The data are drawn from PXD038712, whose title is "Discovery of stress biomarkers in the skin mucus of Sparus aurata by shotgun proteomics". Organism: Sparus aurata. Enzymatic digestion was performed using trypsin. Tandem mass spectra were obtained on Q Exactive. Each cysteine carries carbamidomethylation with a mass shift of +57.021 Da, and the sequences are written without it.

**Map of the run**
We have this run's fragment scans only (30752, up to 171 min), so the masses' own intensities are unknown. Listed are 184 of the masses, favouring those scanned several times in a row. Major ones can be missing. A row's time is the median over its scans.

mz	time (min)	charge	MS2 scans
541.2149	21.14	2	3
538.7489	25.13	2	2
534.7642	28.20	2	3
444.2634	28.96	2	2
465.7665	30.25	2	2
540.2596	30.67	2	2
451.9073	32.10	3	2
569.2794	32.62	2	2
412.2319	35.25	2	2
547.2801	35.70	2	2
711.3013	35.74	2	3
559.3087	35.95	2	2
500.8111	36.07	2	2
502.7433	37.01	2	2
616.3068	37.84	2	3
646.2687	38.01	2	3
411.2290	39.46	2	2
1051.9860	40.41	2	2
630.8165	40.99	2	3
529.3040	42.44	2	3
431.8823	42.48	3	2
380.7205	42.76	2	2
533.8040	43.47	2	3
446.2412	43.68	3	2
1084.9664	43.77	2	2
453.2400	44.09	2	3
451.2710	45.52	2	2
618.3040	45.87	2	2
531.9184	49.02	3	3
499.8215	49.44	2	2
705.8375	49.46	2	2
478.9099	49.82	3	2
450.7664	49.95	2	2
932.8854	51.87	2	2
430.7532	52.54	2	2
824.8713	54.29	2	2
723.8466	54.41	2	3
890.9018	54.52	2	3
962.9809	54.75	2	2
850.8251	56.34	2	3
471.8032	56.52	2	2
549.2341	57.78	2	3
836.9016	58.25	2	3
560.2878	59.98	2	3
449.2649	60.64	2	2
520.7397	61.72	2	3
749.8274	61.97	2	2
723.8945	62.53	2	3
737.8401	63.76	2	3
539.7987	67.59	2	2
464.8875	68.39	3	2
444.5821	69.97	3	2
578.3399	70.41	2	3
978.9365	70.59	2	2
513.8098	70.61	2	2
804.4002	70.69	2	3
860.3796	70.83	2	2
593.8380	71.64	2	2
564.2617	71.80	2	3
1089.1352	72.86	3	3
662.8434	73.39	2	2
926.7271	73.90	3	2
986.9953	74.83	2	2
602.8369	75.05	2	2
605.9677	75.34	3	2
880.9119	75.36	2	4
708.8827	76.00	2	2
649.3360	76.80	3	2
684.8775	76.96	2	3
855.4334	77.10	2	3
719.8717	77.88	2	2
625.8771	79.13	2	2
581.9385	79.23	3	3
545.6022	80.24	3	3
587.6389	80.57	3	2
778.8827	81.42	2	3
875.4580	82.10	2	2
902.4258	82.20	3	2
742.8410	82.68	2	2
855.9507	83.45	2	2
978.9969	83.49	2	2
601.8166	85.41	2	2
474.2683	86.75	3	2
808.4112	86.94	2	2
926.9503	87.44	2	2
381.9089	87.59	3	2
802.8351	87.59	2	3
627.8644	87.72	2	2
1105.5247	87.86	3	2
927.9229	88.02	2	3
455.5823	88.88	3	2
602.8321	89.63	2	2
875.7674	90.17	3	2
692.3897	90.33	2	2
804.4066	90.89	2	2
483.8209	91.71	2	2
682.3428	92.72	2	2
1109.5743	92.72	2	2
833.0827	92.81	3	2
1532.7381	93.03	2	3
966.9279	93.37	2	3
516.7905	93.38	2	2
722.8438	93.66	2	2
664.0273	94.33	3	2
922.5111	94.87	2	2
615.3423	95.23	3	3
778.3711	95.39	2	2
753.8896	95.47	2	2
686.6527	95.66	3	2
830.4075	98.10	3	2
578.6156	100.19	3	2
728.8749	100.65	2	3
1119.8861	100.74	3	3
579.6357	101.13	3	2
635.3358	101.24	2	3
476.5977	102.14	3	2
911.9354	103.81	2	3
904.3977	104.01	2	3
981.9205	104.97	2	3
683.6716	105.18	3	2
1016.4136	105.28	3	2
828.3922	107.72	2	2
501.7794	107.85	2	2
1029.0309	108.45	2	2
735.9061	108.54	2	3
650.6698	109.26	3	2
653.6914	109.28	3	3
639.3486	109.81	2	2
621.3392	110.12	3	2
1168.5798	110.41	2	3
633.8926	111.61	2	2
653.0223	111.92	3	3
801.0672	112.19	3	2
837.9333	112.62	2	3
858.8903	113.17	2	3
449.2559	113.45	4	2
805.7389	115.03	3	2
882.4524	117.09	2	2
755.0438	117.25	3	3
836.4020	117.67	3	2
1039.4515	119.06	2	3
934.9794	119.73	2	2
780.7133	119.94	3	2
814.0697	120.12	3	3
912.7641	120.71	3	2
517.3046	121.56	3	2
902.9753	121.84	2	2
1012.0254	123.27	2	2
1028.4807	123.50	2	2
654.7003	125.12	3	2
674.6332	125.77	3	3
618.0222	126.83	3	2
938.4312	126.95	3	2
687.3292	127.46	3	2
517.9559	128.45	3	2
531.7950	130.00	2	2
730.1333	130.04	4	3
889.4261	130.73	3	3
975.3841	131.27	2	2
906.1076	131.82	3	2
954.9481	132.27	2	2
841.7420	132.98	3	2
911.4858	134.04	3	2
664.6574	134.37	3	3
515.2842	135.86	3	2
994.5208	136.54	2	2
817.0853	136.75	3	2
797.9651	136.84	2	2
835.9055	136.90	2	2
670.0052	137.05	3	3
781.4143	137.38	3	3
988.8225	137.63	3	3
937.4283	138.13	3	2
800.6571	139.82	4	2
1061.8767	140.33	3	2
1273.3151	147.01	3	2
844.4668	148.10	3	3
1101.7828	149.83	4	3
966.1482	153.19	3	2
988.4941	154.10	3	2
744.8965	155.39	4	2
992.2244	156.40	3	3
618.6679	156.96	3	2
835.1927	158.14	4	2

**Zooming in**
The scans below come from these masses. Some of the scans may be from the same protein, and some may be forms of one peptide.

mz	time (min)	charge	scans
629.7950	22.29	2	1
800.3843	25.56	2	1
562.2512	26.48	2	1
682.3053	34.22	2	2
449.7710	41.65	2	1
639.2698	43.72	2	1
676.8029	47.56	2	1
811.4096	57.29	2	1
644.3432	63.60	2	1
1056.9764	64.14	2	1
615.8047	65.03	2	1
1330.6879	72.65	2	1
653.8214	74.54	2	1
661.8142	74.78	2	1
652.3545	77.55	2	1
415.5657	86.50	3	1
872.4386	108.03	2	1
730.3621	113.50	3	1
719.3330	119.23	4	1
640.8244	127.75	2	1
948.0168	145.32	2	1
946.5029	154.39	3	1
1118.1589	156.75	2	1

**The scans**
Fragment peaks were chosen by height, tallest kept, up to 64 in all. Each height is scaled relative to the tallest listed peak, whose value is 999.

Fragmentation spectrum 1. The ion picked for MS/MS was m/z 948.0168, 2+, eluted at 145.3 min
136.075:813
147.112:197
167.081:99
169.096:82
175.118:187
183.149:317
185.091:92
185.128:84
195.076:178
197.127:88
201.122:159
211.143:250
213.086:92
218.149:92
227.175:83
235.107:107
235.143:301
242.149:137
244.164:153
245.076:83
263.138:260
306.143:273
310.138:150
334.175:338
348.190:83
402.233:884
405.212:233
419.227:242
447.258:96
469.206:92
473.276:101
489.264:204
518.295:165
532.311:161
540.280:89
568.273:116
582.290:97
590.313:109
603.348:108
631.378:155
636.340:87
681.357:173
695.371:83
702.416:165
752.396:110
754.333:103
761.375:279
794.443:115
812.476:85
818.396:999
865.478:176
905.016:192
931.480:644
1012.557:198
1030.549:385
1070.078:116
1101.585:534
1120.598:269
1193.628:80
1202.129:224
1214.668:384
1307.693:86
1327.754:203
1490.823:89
Peak labels: 147.11 y1+, 218.15 y2+, 402.23 y4+, 489.26 y5+, 590.31 y6+, 761.38 y8+, 818.40 y9+, 931.48 y10+, 1030.55 y11+, 1101.59 y12+, 1214.67 y13+, 1327.75 y14+, 1490.82 y15+, 263.14 b2+, 334.18 b3+, 405.21 b4+, 568.27 b5+, 681.36 b6+, 794.44 b7+, 865.48 b8+, 201.12 y2-NH3+, 235.14 a2+, 540.28 a5+, 167.08 int(SP-H2O), 185.09 int(SP), 185.13 int(LA), 227.18 int(LL), 235.11 int(AY), 242.15 int(VAA), 306.14 int(AAY), 348.19 int(AYL), 419.23 int(AAYL), 136.08 imm. Y
Sequence: YVAAYLLAVLGGNTSPSAK - firm, 99%
Protein: Large ribosomal subunit protein P2 (RPLP2, A0A671YV01)

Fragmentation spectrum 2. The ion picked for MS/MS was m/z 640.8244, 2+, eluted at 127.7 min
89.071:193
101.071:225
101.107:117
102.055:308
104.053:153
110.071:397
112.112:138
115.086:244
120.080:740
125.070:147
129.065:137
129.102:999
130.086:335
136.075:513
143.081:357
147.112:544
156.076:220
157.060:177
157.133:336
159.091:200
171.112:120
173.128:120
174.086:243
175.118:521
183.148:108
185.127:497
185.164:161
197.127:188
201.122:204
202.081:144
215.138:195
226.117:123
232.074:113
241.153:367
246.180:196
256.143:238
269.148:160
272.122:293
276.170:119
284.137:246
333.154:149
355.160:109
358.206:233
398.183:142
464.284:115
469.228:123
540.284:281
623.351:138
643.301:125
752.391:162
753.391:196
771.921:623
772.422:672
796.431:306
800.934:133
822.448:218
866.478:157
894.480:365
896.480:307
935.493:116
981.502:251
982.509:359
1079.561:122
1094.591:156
Peak labels: 147.11 y1+, 246.18 y2+, 464.28 y4+, 796.43 y7+, 982.51 y8+, 1079.56 y9+, 540.28 y9++, 202.08 b2+, 129.10 y1-H2O+, 130.09 y1-NH3+, 174.09 a2+, 333.15 int(NFA), 398.18 int(PWN), 101.11 imm. K, 120.08 imm. F, 159.09 imm. W
Sequence: NSPWNFAFAVK - firm, 99%
Protein: Erythrocyte membrane protein band 4.1 like 1 (EPB41L1, A0A671Z3M3)

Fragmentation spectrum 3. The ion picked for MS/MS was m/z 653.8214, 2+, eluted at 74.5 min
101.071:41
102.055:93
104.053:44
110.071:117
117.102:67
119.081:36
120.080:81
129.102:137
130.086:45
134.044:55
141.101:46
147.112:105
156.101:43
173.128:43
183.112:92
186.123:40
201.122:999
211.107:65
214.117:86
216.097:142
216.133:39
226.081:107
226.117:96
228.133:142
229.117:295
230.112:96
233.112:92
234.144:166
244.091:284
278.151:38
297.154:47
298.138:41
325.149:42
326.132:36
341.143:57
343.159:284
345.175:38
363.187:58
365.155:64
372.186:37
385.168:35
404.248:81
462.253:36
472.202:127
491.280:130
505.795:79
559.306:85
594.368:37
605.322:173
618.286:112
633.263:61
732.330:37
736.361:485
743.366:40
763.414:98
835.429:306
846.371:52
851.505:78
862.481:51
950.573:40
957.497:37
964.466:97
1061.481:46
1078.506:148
Peak labels: 147.11 y1+, 234.14 y2+, 404.25 y4+, 491.28 y5+, 605.32 y6+, 736.36 y7+, 835.43 y8+, 964.47 y9+, 1078.51 y10+, 229.12 b2+, 343.16 b3+, 472.20 b4+, 129.10 y1-H2O+, 130.09 y1-NH3+, 216.13 y2-H2O+, 1061.48 y10-NH3+, 211.11 b2-H2O+, 325.15 b3-H2O+, 326.13 b3-NH3+, 201.12 a2+, 216.10 int(NE-CO), 226.08 int(NE-H2O), 228.13 int(IN), 244.09 int(NE), 345.18 int(SGLS), 372.19 int(NSGL), 102.06 imm. E, 104.05 imm. M
Sequence: DINEVMNSGLSK - firm, 99%
Protein: Large ribosomal subunit protein P2 (RPLP2, A0A671YV01)
Apparently also in the isolation window: VLRPQVSAVPQHAPGETVEPQDMK (4+, m/z 654.09): 278.15 y2+, 594.37 b5+, 618.29 y5+, 851.51 b8+, 950.57 b9+

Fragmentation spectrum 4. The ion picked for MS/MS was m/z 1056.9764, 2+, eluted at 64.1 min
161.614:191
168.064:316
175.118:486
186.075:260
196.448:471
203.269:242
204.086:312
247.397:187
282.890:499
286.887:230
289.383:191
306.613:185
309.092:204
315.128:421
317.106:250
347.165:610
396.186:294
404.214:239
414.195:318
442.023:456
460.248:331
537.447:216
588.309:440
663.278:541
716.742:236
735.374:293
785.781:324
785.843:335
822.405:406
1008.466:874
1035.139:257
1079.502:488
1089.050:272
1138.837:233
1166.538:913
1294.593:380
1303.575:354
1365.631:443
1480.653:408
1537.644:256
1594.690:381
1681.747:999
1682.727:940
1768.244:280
Peak labels: 175.12 y1+, 347.17 y3+, 460.25 y4+, 588.31 y5+, 735.37 y6+, 822.41 y7+, 1008.47 y9+, 1079.50 y10+, 1166.54 y11+, 1294.59 y12+, 1365.63 y13+, 1480.65 y14+, 1594.69 y16+, 315.13 b4-H2O+, 414.20 b5-H2O+, 317.11 int(SGGD)
Sequence: SASSVSGGDAQSAGESFQIGDR - firm, 99%
Protein: CAP-Gly domain containing linker protein 1 (CLIP1, A0A671VVG4)

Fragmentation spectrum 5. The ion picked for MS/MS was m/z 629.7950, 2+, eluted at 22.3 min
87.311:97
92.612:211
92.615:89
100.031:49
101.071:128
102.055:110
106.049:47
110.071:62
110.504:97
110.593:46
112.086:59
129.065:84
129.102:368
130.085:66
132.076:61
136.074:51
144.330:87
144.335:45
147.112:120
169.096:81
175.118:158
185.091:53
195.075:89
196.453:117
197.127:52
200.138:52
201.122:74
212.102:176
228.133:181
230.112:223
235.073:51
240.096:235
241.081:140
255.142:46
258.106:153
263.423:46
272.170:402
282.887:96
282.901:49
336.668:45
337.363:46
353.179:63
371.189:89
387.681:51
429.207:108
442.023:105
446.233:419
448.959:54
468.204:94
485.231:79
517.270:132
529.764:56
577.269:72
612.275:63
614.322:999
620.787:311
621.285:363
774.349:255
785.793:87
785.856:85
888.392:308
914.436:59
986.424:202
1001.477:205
Peak labels: none made
Sequence: not identified

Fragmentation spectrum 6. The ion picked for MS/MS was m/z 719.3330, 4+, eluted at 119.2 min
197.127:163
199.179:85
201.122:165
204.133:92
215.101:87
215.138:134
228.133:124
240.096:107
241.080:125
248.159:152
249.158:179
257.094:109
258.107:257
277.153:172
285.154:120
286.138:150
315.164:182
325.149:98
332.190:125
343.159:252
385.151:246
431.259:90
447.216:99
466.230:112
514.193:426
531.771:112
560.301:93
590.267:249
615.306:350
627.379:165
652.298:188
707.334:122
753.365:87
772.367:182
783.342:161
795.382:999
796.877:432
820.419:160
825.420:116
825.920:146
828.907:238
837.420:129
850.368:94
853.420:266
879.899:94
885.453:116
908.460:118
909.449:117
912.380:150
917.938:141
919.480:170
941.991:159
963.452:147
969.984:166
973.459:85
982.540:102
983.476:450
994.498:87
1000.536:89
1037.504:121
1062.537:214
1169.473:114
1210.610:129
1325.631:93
Peak labels: 248.16 y2+, 753.37 y12++, 796.88 y13++, 853.42 y14++, 917.94 y15++, 652.30 b7+, 783.34 b8+, 912.38 b9+, 1169.47 b11+, 973.46 y16-NH3++
Sequence: ATGHVGEMEQEISLLRDDQEQMETK - good, 90%
Protein: CAP-Gly domain containing linker protein 1 (CLIP1, A0A671VVG4)

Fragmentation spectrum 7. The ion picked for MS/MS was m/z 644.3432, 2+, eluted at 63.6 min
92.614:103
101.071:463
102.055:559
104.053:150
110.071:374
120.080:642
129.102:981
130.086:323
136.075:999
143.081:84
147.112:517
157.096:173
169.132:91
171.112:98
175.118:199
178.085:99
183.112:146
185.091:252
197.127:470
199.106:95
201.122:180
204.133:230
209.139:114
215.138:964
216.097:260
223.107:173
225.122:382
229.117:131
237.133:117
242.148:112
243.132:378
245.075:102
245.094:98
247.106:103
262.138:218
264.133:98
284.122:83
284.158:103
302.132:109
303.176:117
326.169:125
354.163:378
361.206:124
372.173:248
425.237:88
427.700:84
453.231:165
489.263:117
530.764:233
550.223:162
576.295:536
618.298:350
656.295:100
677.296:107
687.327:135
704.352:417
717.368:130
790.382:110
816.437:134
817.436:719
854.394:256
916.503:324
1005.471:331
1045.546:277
Peak labels: 147.11 y1+, 262.14 y2+, 361.21 y3+, 489.26 y4+, 576.30 y5+, 704.35 y6+, 817.44 y7+, 916.50 y8+, 1045.55 y9+, 243.13 b2+, 372.17 b3+, 129.10 y1-H2O+, 130.09 y1-NH3+, 687.33 y6-NH3+, 225.12 b2-H2O+, 354.16 b3-H2O+, 453.23 b4-H2O+, 102.06 a1+, 215.14 a2+, 201.12 int(EV-CO), 216.10 int(QS), 229.12 int(EV), 242.15 int(LQ), 101.07 imm. Q
Sequence: ELEVLQSQVDK - firm, 99%
Protein: CAP-Gly domain containing linker protein 1 (CLIP1, A0A671VVG4)

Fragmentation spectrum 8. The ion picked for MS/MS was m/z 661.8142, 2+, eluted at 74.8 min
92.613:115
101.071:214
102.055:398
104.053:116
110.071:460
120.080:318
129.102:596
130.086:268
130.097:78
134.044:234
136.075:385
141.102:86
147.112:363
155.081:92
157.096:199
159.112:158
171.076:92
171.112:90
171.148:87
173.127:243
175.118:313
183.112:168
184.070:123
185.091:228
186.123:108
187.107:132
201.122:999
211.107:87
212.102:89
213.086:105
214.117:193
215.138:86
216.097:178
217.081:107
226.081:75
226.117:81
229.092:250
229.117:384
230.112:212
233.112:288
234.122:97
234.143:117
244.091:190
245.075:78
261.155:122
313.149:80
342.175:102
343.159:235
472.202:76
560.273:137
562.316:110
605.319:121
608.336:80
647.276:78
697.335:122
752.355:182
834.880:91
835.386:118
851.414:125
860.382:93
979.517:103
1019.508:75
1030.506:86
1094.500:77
Relative to scan 3, this peptide measures about 15.99 Da heavier. The peaks in common include scan 3's b2+, b3+, b4+, y1+, y2+ and y6+. Shifted by that mass: that scan's y7+ to 752.36, y10+ to 1094.50.
Peak labels: 147.11 y1+, 234.14 y2+, 605.32 y6+, 752.36 y7+, 1094.50 y10+, 229.12 b2+, 343.16 b3+, 472.20 b4+, 129.10 y1-H2O+, 130.09 y1-NH3+, 1030.51 y10-CH4SO+, 211.11 b2-H2O+, 201.12 a2+, 102.06 imm. E, 104.05 imm. M
Sequence: DINEVM(ox)NSGLSK - firm, 99%
Protein: Large ribosomal subunit protein P2 (RPLP2, A0A671YV01)

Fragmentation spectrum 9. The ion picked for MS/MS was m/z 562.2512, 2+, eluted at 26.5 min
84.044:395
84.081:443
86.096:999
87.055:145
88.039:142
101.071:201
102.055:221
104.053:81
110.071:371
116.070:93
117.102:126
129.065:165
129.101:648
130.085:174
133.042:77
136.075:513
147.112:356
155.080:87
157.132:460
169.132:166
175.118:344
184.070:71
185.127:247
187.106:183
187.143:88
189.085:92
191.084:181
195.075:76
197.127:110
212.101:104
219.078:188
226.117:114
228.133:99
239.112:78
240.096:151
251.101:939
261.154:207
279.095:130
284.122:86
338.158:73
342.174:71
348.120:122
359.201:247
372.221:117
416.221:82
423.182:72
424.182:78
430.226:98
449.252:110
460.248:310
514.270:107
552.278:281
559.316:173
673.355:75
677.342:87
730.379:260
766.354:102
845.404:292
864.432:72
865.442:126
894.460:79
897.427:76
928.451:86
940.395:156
Peak labels: 175.12 y1+, 359.20 y3+, 460.25 y4+, 559.32 y5+, 673.36 y6+, 730.38 y7+, 845.40 y8+, 279.10 b2+, 342.17 y3-NH3+, 88.04 a1+, 251.10 a2+, 87.06 imm. N, 136.08 imm. Y
Sequence: DYDGNVTPSR - good, 90%
Protein: Erythrocyte membrane protein band 4.1 like 1 (EPB41L1, A0A671Z3M3)

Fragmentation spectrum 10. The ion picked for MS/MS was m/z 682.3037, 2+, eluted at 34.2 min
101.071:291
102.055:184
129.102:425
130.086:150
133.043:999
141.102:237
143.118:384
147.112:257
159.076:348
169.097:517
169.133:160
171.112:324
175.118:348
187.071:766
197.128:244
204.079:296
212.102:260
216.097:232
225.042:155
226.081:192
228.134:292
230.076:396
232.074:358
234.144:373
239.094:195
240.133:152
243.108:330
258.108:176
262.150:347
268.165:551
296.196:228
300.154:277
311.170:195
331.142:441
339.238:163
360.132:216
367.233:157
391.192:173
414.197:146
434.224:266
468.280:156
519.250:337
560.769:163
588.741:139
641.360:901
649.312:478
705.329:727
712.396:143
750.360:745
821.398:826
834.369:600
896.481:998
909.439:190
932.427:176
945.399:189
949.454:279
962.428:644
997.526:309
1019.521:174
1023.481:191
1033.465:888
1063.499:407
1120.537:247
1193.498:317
Peak labels: 175.12 y1+, 262.15 y2+, 391.19 y3+, 519.25 y4+, 705.33 y5+, 834.37 y6+, 962.43 y7+, 1033.47 y8+, 1193.50 y9+, 171.11 b2+, 331.14 b3+, 945.40 y7-NH3+, 588.74 y9-NH3++, 143.12 a2+, 360.13 int(CAQ), 101.07 imm. Q, 102.06 imm. E, 133.04 imm. C(cam)
Sequence: VACAQEWQESR - firm, 99%
Protein: TIP41-like protein (TIPRL, A0A671TTM7)
Apparently also in the isolation window: DALNQATSQAESK (2+, m/z 681.83): 147.11 y1+, 187.07 b2+, 234.14 y2+, 300.15 b3+, 414.20 b4+, 434.22 y4+, 649.31 y6+, 750.36 y7+, 821.40 y8+, 949.45 y9+, 1063.50 y10+

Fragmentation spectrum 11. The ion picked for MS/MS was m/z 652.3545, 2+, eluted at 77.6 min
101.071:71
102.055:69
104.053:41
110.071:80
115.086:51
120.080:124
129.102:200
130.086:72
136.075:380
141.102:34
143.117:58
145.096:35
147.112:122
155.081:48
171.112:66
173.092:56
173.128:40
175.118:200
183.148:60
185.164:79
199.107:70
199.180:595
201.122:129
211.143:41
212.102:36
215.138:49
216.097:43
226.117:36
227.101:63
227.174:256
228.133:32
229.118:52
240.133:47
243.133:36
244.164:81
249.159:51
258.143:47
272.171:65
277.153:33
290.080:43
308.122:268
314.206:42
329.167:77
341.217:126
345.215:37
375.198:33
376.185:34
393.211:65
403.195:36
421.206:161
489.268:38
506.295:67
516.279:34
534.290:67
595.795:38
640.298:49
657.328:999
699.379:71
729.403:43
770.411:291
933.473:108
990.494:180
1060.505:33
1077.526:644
Peak labels: 175.12 y1+, 375.20 y3+, 657.33 y6+, 329.17 y6++, 770.41 y7+, 933.47 y8+, 990.49 y9+, 1077.53 y10+, 227.17 b2+, 314.21 b3+, 534.29 b5+, 640.30 y6-NH3+, 1060.51 y10-NH3+, 516.28 b5-H2O+, 199.18 a2+, 506.30 a5+, 173.13 int(LS-CO), 183.15 int(LP-CO), 201.12 int(LS), 211.14 int(LP), 240.13 int(LSG-H2O), 249.16 int(YL-CO), 258.14 int(LSG), 277.15 int(YL), 308.12 int(SGY), 421.21 int(LSGY), 102.06 imm. E, 136.08 imm. Y
Sequence: LLSGYLPANAER - firm, 99%
Protein: TBC1 domain family, member 22a (TBC1D22A, A0A671TTG7)

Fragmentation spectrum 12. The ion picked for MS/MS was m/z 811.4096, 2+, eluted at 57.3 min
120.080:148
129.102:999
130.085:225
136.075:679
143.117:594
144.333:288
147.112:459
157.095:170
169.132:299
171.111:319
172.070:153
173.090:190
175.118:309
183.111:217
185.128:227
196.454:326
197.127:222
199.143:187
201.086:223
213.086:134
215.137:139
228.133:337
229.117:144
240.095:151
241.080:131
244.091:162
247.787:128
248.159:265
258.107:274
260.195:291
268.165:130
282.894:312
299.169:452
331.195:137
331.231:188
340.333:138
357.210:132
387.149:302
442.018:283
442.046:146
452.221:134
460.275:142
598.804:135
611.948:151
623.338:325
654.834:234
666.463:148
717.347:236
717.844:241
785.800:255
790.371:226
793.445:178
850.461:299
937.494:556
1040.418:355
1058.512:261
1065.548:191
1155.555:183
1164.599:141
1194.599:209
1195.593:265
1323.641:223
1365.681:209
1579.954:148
Peak labels: 147.11 y1+, 260.20 y2+, 331.23 y3+, 460.28 y4+, 623.34 y5+, 793.45 y7+, 850.46 y8+, 937.49 y9+, 1065.55 y10+, 1194.60 y11+, 1323.64 y12+, 171.11 b2+, 299.17 b3+, 129.10 y1-H2O+, 130.09 y1-NH3+, 717.35 y13-H2O++, 717.84 y13-NH3++, 143.12 a2+, 228.13 int(GAV), 387.15 int(QEE), 136.08 imm. Y, 1195.59 y11+ isotope
Sequence: AVQEEQSGAVYEAIK - firm, 99%
Protein: F-box only protein (FBXO9, A0A671YQ51)

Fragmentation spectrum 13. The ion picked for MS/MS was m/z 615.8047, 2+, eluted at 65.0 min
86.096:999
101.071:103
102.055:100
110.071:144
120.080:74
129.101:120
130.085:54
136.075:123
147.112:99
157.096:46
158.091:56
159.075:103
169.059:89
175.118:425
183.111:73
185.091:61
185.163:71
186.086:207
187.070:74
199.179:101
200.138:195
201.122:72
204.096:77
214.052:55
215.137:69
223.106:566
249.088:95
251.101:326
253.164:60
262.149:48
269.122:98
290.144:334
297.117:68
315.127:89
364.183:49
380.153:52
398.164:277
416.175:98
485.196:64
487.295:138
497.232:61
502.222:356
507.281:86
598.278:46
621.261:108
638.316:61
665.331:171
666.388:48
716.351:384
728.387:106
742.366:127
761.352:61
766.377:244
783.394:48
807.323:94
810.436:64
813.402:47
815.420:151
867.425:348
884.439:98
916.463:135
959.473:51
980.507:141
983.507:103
Peak labels: 175.12 y1+, 262.15 y2+, 665.33 y6+, 766.38 y7+, 867.43 y8+, 980.51 y9+, 251.10 b2+, 364.18 b3+, 158.09 y1-NH3+, 223.11 a2+, 86.10 imm. L/I, 101.07 imm. Q, 120.08 imm. F, 136.08 imm. Y
Sequence: SYLTTGFQASR - good, 90%
Protein: deoxyhypusine synthase (DHPS, A0A671WRX9)

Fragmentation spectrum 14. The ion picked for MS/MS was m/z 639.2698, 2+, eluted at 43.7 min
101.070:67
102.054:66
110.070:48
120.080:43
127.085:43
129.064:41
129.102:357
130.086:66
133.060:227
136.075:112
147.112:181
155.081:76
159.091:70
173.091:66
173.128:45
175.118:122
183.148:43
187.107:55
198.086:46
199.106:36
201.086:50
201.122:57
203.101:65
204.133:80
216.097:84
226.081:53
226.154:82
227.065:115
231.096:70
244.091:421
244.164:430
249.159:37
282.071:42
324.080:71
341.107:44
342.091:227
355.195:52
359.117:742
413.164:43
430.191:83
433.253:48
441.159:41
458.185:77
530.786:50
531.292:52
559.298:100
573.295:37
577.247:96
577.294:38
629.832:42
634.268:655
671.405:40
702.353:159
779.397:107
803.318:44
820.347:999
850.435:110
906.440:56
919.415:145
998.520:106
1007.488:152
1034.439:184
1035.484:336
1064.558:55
Peak labels: 175.12 y1+, 577.25 y5+, 634.27 y6+, 820.35 y7+, 919.42 y8+, 1034.44 y9+, 244.09 b2+, 359.12 b3+, 458.19 b4+, 803.32 y7-NH3+, 226.08 b2-H2O+, 227.07 b2-NH3+, 341.11 b3-H2O+, 342.09 b3-NH3+, 441.16 b4-NH3+, 216.10 a2+, 430.19 a4+, 101.07 imm. Q, 159.09 imm. W
Sequence: DQDVWGGNCAR - firm, 99%
Protein: Microfibril-associated glycoprotein 4-like (LOC115578174, A0A671WQ34)

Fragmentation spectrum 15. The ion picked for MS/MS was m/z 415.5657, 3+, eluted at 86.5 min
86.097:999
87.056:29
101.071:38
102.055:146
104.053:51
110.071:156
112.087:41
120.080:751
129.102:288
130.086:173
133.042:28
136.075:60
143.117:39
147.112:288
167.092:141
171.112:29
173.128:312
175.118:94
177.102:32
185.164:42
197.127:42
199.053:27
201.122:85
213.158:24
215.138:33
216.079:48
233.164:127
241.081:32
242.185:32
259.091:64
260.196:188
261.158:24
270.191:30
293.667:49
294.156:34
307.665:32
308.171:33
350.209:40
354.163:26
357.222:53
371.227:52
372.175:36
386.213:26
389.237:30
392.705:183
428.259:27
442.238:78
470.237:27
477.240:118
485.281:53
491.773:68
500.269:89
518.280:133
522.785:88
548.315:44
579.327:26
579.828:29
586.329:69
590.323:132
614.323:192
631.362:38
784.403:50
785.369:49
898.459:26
Peak labels: 147.11 y1+, 260.20 y2+, 389.24 y3+, 518.28 y4+, 631.36 y5+, 522.79 y8++, 579.33 y9++, 201.12 b2+, 357.22 b3+, 485.28 b4+, 614.32 b5+, 307.67 b5++, 129.10 y1-H2O+, 130.09 y1-NH3+, 242.19 y2-H2O+, 371.23 y3-H2O+, 500.27 y4-H2O+, 173.13 a2+, 586.33 a5+, 241.08 int(EE-H2O), 259.09 int(EE), 270.19 int(LR), 354.16 int(EIE-H2O), 372.18 int(EIE), 86.10 imm. L/I, 101.07 imm. Q, 102.06 imm. E, 112.09 imm. R-NH3, 579.83 y9++ isotope
Sequence: SLRQEIEELK - firm, 99%
Protein: CAP-Gly domain containing linker protein 1 (CLIP1, A0A671VVG4)

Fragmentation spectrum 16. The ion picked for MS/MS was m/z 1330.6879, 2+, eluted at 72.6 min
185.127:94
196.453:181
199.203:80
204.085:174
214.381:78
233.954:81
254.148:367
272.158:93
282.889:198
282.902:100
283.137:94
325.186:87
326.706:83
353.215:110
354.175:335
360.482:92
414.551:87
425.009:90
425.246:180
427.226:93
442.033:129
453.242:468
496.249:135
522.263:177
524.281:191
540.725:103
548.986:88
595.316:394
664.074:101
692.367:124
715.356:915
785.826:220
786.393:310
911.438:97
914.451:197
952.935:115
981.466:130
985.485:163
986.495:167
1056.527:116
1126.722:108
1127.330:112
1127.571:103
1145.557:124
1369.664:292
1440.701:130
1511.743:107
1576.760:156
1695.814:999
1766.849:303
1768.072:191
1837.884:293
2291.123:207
Peak labels: 715.36 y7+, 786.39 y8+, 914.45 y10+, 985.49 y11+, 1056.53 y12+, 1127.57 y13+, 1369.66 y17+, 1440.70 y18+, 1511.74 y19+, 1695.81 y21+, 1766.85 y22+, 1837.88 y23+, 1145.56 y29++, 185.13 b2+, 272.16 b3+, 254.15 b3-H2O+, 353.22 b4-H2O+, 283.14 int(PAGG), 325.19 int(VPAG), 354.18 int(PAGGA), 453.24 int(PAGGAV), 986.50 y11+ isotope
Sequence: LASVPAGGAVAAPSAAGGGAAAAGAAPAAAEEK - good, 90%
Protein: Large ribosomal subunit protein P2 (RPLP2, A0A671YV01)

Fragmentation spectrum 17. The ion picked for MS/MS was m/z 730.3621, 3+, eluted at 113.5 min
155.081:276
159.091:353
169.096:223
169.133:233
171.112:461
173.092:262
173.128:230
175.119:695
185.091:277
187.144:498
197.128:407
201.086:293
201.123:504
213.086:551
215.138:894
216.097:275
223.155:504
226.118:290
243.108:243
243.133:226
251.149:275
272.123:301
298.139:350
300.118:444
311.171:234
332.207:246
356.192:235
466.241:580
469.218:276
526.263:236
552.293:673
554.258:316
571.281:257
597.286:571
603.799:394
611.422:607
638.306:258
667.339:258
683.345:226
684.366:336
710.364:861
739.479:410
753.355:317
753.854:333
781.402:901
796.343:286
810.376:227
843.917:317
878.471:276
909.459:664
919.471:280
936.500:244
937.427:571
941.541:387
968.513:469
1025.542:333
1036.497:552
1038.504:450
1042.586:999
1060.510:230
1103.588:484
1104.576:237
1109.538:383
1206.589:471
Peak labels: 175.12 y1+, 466.24 y3+, 597.29 y4+, 710.36 y5+, 781.40 y6+, 909.46 y7+, 1038.50 y8+, 1109.54 y9+, 1206.59 y10+, 603.80 y10++, 753.36 y13++, 216.10 b2+, 571.28 b6+, 684.37 b7+, 638.31 y11-H2O++, 554.26 b6-NH3+, 667.34 b7-NH3+, 243.11 int(GNA), 298.14 int(PAE), 300.12 int(PDS), 356.19 int(GNAL), 753.85 y13++ isotope
Sequence: SQGNALIPDSPAEQALMYQR - firm, 99%
Protein: a variant or close relative of Glutathione S-transferase rho (LOC115578778, A0A671U4W1)

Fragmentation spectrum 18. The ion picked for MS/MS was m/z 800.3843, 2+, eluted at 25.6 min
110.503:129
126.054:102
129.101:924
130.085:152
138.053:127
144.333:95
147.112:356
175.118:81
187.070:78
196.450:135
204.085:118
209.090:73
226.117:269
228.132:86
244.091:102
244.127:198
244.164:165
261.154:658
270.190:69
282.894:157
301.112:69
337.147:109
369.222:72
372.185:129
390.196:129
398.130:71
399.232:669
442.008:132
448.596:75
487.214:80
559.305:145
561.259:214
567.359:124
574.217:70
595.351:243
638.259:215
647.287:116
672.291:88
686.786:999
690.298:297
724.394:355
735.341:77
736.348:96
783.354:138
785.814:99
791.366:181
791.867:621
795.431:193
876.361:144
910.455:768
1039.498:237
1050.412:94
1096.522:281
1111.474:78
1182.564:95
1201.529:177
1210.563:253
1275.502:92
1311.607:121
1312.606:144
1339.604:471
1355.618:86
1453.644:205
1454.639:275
Peak labels: 147.11 y1+, 261.15 y2+, 390.20 y3+, 561.26 y5+, 690.30 y6+, 876.36 y8+, 1201.53 y11+, 270.19 b2+, 399.23 b3+, 595.35 b5+, 724.39 b6+, 795.43 b7+, 910.46 b8+, 1039.50 b9+, 1096.52 b10+, 1210.56 b11+, 1339.60 b12+, 1453.64 b13+, 129.10 y1-H2O+, 130.09 y1-NH3+, 244.13 y2-NH3+, 372.19 y3-H2O+, 487.21 y4-NH3+, 672.29 y6-H2O+, 567.36 a5+, 1182.56 a11+, 1311.61 a12+, 791.87 precursor-NH3++, 187.07 int(AD), 244.09 int(NE), 301.11 int(EGN), 1312.61 a12+ isotope, 1454.64 b13+ isotope
Sequence: RLEPVEADEGNENK - firm, 99%
Protein: deoxyhypusine synthase (DHPS, A0A671WRX9)

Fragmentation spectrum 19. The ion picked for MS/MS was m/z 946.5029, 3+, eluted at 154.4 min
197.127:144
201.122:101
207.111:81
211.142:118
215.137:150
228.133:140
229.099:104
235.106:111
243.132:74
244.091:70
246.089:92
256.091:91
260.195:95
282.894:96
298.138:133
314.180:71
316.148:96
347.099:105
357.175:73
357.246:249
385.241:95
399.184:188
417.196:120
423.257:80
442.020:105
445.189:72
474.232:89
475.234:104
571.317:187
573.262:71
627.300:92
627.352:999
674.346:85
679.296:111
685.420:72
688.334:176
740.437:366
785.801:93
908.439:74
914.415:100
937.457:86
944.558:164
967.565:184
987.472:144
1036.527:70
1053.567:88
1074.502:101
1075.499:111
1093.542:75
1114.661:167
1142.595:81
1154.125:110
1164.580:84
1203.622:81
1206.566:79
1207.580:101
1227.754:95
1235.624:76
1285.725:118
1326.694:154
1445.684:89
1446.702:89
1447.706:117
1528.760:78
Peak labels: 260.20 y2+, 357.25 y3+, 944.56 y8+, 1114.66 y10+, 1227.75 y11+, 914.42 b9+
Sequence: NSEAALAQELNFSAYLGLPVFMIPLK via the M+1 peak - good, 85%
Protein: Protein arginine N-methyltransferase 5 (PRMT5, A0A671X2I3)

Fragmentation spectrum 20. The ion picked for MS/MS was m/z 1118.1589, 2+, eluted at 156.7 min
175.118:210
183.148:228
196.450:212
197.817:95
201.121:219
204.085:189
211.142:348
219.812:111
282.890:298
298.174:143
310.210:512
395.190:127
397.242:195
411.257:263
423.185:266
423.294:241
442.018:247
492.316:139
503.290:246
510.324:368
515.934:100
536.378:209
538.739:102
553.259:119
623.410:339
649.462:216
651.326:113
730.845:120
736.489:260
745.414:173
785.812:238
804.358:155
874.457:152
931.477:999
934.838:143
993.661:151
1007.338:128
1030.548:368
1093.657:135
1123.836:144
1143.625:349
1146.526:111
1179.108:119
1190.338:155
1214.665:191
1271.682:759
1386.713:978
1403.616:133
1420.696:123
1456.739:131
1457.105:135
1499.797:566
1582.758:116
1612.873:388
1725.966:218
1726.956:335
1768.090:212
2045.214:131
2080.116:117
Peak labels: 175.12 y1+, 503.29 y4+, 745.41 y6+, 874.46 y7+, 931.48 y8+, 1030.55 y9+, 1143.63 y10+, 1214.67 y11+, 1271.68 y12+, 1386.71 y13+, 1499.80 y14+, 1612.87 y15+, 1725.97 y16+, 201.12 b2+, 298.17 b3+, 411.26 b4+, 510.32 b5+, 623.41 b6+, 736.49 b7+, 492.32 b5-H2O+, 183.15 int(PL-CO), 211.14 int(PL), 310.21 int(PLV), 397.24 int(SPLV), 423.29 int(PLVL), 536.38 int(PLVLL), 649.46 int(PLVLLL), 1726.96 y16+ isotope
Sequence: LSPLVLLLDGALVGELETVQR - good, 90%
Protein: Protein phosphatase 1, regulatory subunit 13 like (ppp1r13l, A0A671XLK4)

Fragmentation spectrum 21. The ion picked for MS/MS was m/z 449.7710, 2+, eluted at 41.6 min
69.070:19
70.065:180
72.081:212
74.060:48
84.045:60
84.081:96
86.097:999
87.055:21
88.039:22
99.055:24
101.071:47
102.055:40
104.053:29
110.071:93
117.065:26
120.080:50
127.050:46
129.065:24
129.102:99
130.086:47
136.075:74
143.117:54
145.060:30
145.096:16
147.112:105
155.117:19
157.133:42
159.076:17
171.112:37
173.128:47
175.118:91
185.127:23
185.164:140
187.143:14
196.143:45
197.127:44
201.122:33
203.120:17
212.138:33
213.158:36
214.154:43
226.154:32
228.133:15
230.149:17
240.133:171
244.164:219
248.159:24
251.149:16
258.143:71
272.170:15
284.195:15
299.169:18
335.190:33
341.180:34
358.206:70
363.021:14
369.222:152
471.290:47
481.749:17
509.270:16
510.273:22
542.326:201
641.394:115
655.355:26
Peak labels: 147.11 y1+, 244.16 y2+, 358.21 y3+, 471.29 y4+, 542.33 y5+, 641.39 y6+, 145.06 b2+, 258.14 b3+, 129.10 y1-H2O+, 130.09 y1-NH3+, 226.15 y2-H2O+, 341.18 y3-NH3+, 127.05 b2-H2O+, 240.13 b3-H2O+, 117.07 a2+, 230.15 a3+, 143.12 int(VA-CO), 157.13 int(AI-CO), 171.11 int(VA), 173.13 int(SL-CO), 185.13 int(AI), 185.16 int(LV-CO), 201.12 int(SL), 213.16 int(LV), 228.13 int(IN), 284.20 int(LVA), 299.17 int(AIN), 70.07 imm. P, 72.08 imm. V, 84.08 imm. K-NH3, 86.10 imm. L/I, 87.06 imm. N
Sequence: GSLVAINPK - firm, 99%
Protein: thiopurine S-methyltransferase (LOC115578729, A0A671VXK9)

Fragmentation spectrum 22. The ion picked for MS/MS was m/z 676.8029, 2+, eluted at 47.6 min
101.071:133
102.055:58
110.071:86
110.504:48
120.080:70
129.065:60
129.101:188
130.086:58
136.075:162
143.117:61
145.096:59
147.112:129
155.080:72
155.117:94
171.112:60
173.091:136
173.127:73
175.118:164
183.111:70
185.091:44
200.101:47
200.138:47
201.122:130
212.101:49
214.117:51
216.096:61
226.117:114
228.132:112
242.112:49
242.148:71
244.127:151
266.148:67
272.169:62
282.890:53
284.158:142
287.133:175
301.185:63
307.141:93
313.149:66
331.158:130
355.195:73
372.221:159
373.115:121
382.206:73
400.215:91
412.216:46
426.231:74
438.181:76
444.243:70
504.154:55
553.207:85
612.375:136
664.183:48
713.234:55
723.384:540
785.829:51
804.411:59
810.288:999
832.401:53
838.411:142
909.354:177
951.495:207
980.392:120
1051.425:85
Peak labels: 147.11 y1+, 307.14 y2+, 438.18 y3+, 553.21 y4+, 713.23 y5+, 810.29 y6+, 909.35 y7+, 980.39 y8+, 1051.43 y9+, 201.12 b2+, 444.24 b5+, 129.10 y1-H2O+, 130.09 y1-NH3+, 183.11 b2-H2O+, 284.16 b3-H2O+, 355.20 b4-H2O+, 426.23 b5-H2O+, 173.13 a2+, 226.12 int(TAA-H2O), 242.15 int(AAV), 244.13 int(TAA), 331.16 int(STAA), 373.12 int(PCD), 504.15 int(PCDM), 664.18 int(PCDMC)
Sequence: LSTAAVPCDMCK - firm, 99%
Protein: Tripartite motif containing 25, like (A0A671Z068)
Apparently also in the isolation window: ATGGIIDPINSHR (2+, m/z 675.86): 173.09 b2+, 175.12 y1+, 287.13 b4+, 400.22 b5+, 723.38 y6+, 838.41 y7+, 951.50 y8+

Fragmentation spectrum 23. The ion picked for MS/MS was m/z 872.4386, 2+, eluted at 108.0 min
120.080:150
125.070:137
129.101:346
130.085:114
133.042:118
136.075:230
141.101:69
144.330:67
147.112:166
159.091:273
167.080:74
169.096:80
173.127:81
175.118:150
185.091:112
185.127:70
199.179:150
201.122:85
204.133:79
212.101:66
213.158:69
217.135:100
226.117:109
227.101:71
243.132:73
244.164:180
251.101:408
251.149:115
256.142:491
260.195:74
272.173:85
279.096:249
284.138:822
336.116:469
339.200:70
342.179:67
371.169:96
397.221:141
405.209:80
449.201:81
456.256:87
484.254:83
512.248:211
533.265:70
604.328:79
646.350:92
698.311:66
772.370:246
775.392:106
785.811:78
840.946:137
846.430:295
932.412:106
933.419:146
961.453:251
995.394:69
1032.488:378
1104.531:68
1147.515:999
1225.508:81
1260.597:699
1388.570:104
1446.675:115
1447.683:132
Peak labels: 175.12 y1+, 405.21 y3+, 533.27 y4+, 646.35 y5+, 775.39 y6+, 846.43 y7+, 961.45 y8+, 1032.49 y9+, 1147.52 y10+, 1260.60 y11+, 1446.68 y12+, 772.37 y13++, 201.12 b2+, 484.25 b4+, 173.13 a2+, 456.26 a4+, 371.17 int(SPW), 397.22 int(PWI), 512.25 int(PWID), 698.31 int(PWIDAD), 159.09 imm. W, 1447.68 y12+ isotope
Sequence: LSPWIDADAEIQTER - good, 90%
Protein: Protein arginine N-methyltransferase 5 (PRMT5, A0A671X2I3)

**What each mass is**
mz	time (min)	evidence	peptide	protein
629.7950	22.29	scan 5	unknown	-
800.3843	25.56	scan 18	RLEPVEADEGNENK	DHPS
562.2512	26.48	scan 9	DYDGNVTPSR	EPB41L1
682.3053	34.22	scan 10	VACAQEWQESR	TIPRL
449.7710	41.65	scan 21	GSLVAINPK	thiopurine S-methyltransferase (A0A671VXK9)
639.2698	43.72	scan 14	DQDVWGGNCAR	Microfibril-associated glycoprotein 4-like (A0A671WQ34)
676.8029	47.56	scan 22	LSTAAVPCDMCK	Tripartite motif containing 25, like (A0A671Z068)
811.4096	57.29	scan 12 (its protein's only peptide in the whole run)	AVQEEQSGAVYEAIK	FBXO9 (rests on one peptide)
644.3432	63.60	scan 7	ELEVLQSQVDK	CLIP1
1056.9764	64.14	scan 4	SASSVSGGDAQSAGESFQIGDR	CLIP1
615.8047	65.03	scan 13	SYLTTGFQASR	DHPS
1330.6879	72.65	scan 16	LASVPAGGAVAAPSAAGGGAAAAGAAPAAAEEK	RPLP2
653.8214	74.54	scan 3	DINEVMNSGLSK	RPLP2
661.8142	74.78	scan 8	DINEVM(ox)NSGLSK	RPLP2
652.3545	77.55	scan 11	LLSGYLPANAER	TBC1D22A
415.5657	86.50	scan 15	SLRQEIEELK	CLIP1
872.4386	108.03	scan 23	LSPWIDADAEIQTER	PRMT5
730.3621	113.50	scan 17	SQGNALIPDSPAEQALMYQR	a variant or close relative of Glutathione S-transferase rho (A0A671U4W1)
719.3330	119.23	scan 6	ATGHVGEMEQEISLLRDDQEQMETK	CLIP1
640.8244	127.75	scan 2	NSPWNFAFAVK	EPB41L1
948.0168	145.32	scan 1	YVAAYLLAVLGGNTSPSAK	RPLP2
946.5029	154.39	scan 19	NSEAALAQELNFSAYLGLPVFMIPLK via the M+1 peak	PRMT5
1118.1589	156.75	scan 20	LSPLVLLLDGALVGELETVQR	ppp1r13l

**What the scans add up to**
- Scans 1, 3, 8 and 16: 3 peptides of Large ribosomal subunit protein P2 (RPLP2, A0A671YV01). These scans cover residues 3-21 and 50-94 of its 115 residues.
- Scans 2 and 9: 2 peptides of Erythrocyte membrane protein band 4.1 like 1 (EPB41L1, A0A671Z3M3). These scans cover residues 119-129 and 451-460 of its 1349 residues.
- Scans 4, 6, 7 and 15: 4 peptides of CAP-Gly domain containing linker protein 1 (CLIP1, A0A671VVG4). These scans cover residues 41-62, 375-399, 1010-1020 and 1945-1954 of its 2240 residues.
- Scans 13 and 18: 2 peptides of deoxyhypusine synthase (DHPS, A0A671WRX9). These scans cover residues 44-54 and 69-82 of its 388 residues.
- Scans 19 and 23: 2 peptides of Protein arginine N-methyltransferase 5 (PRMT5, A0A671X2I3). These scans cover residues 82-96 and 98-123 of its 631 residues.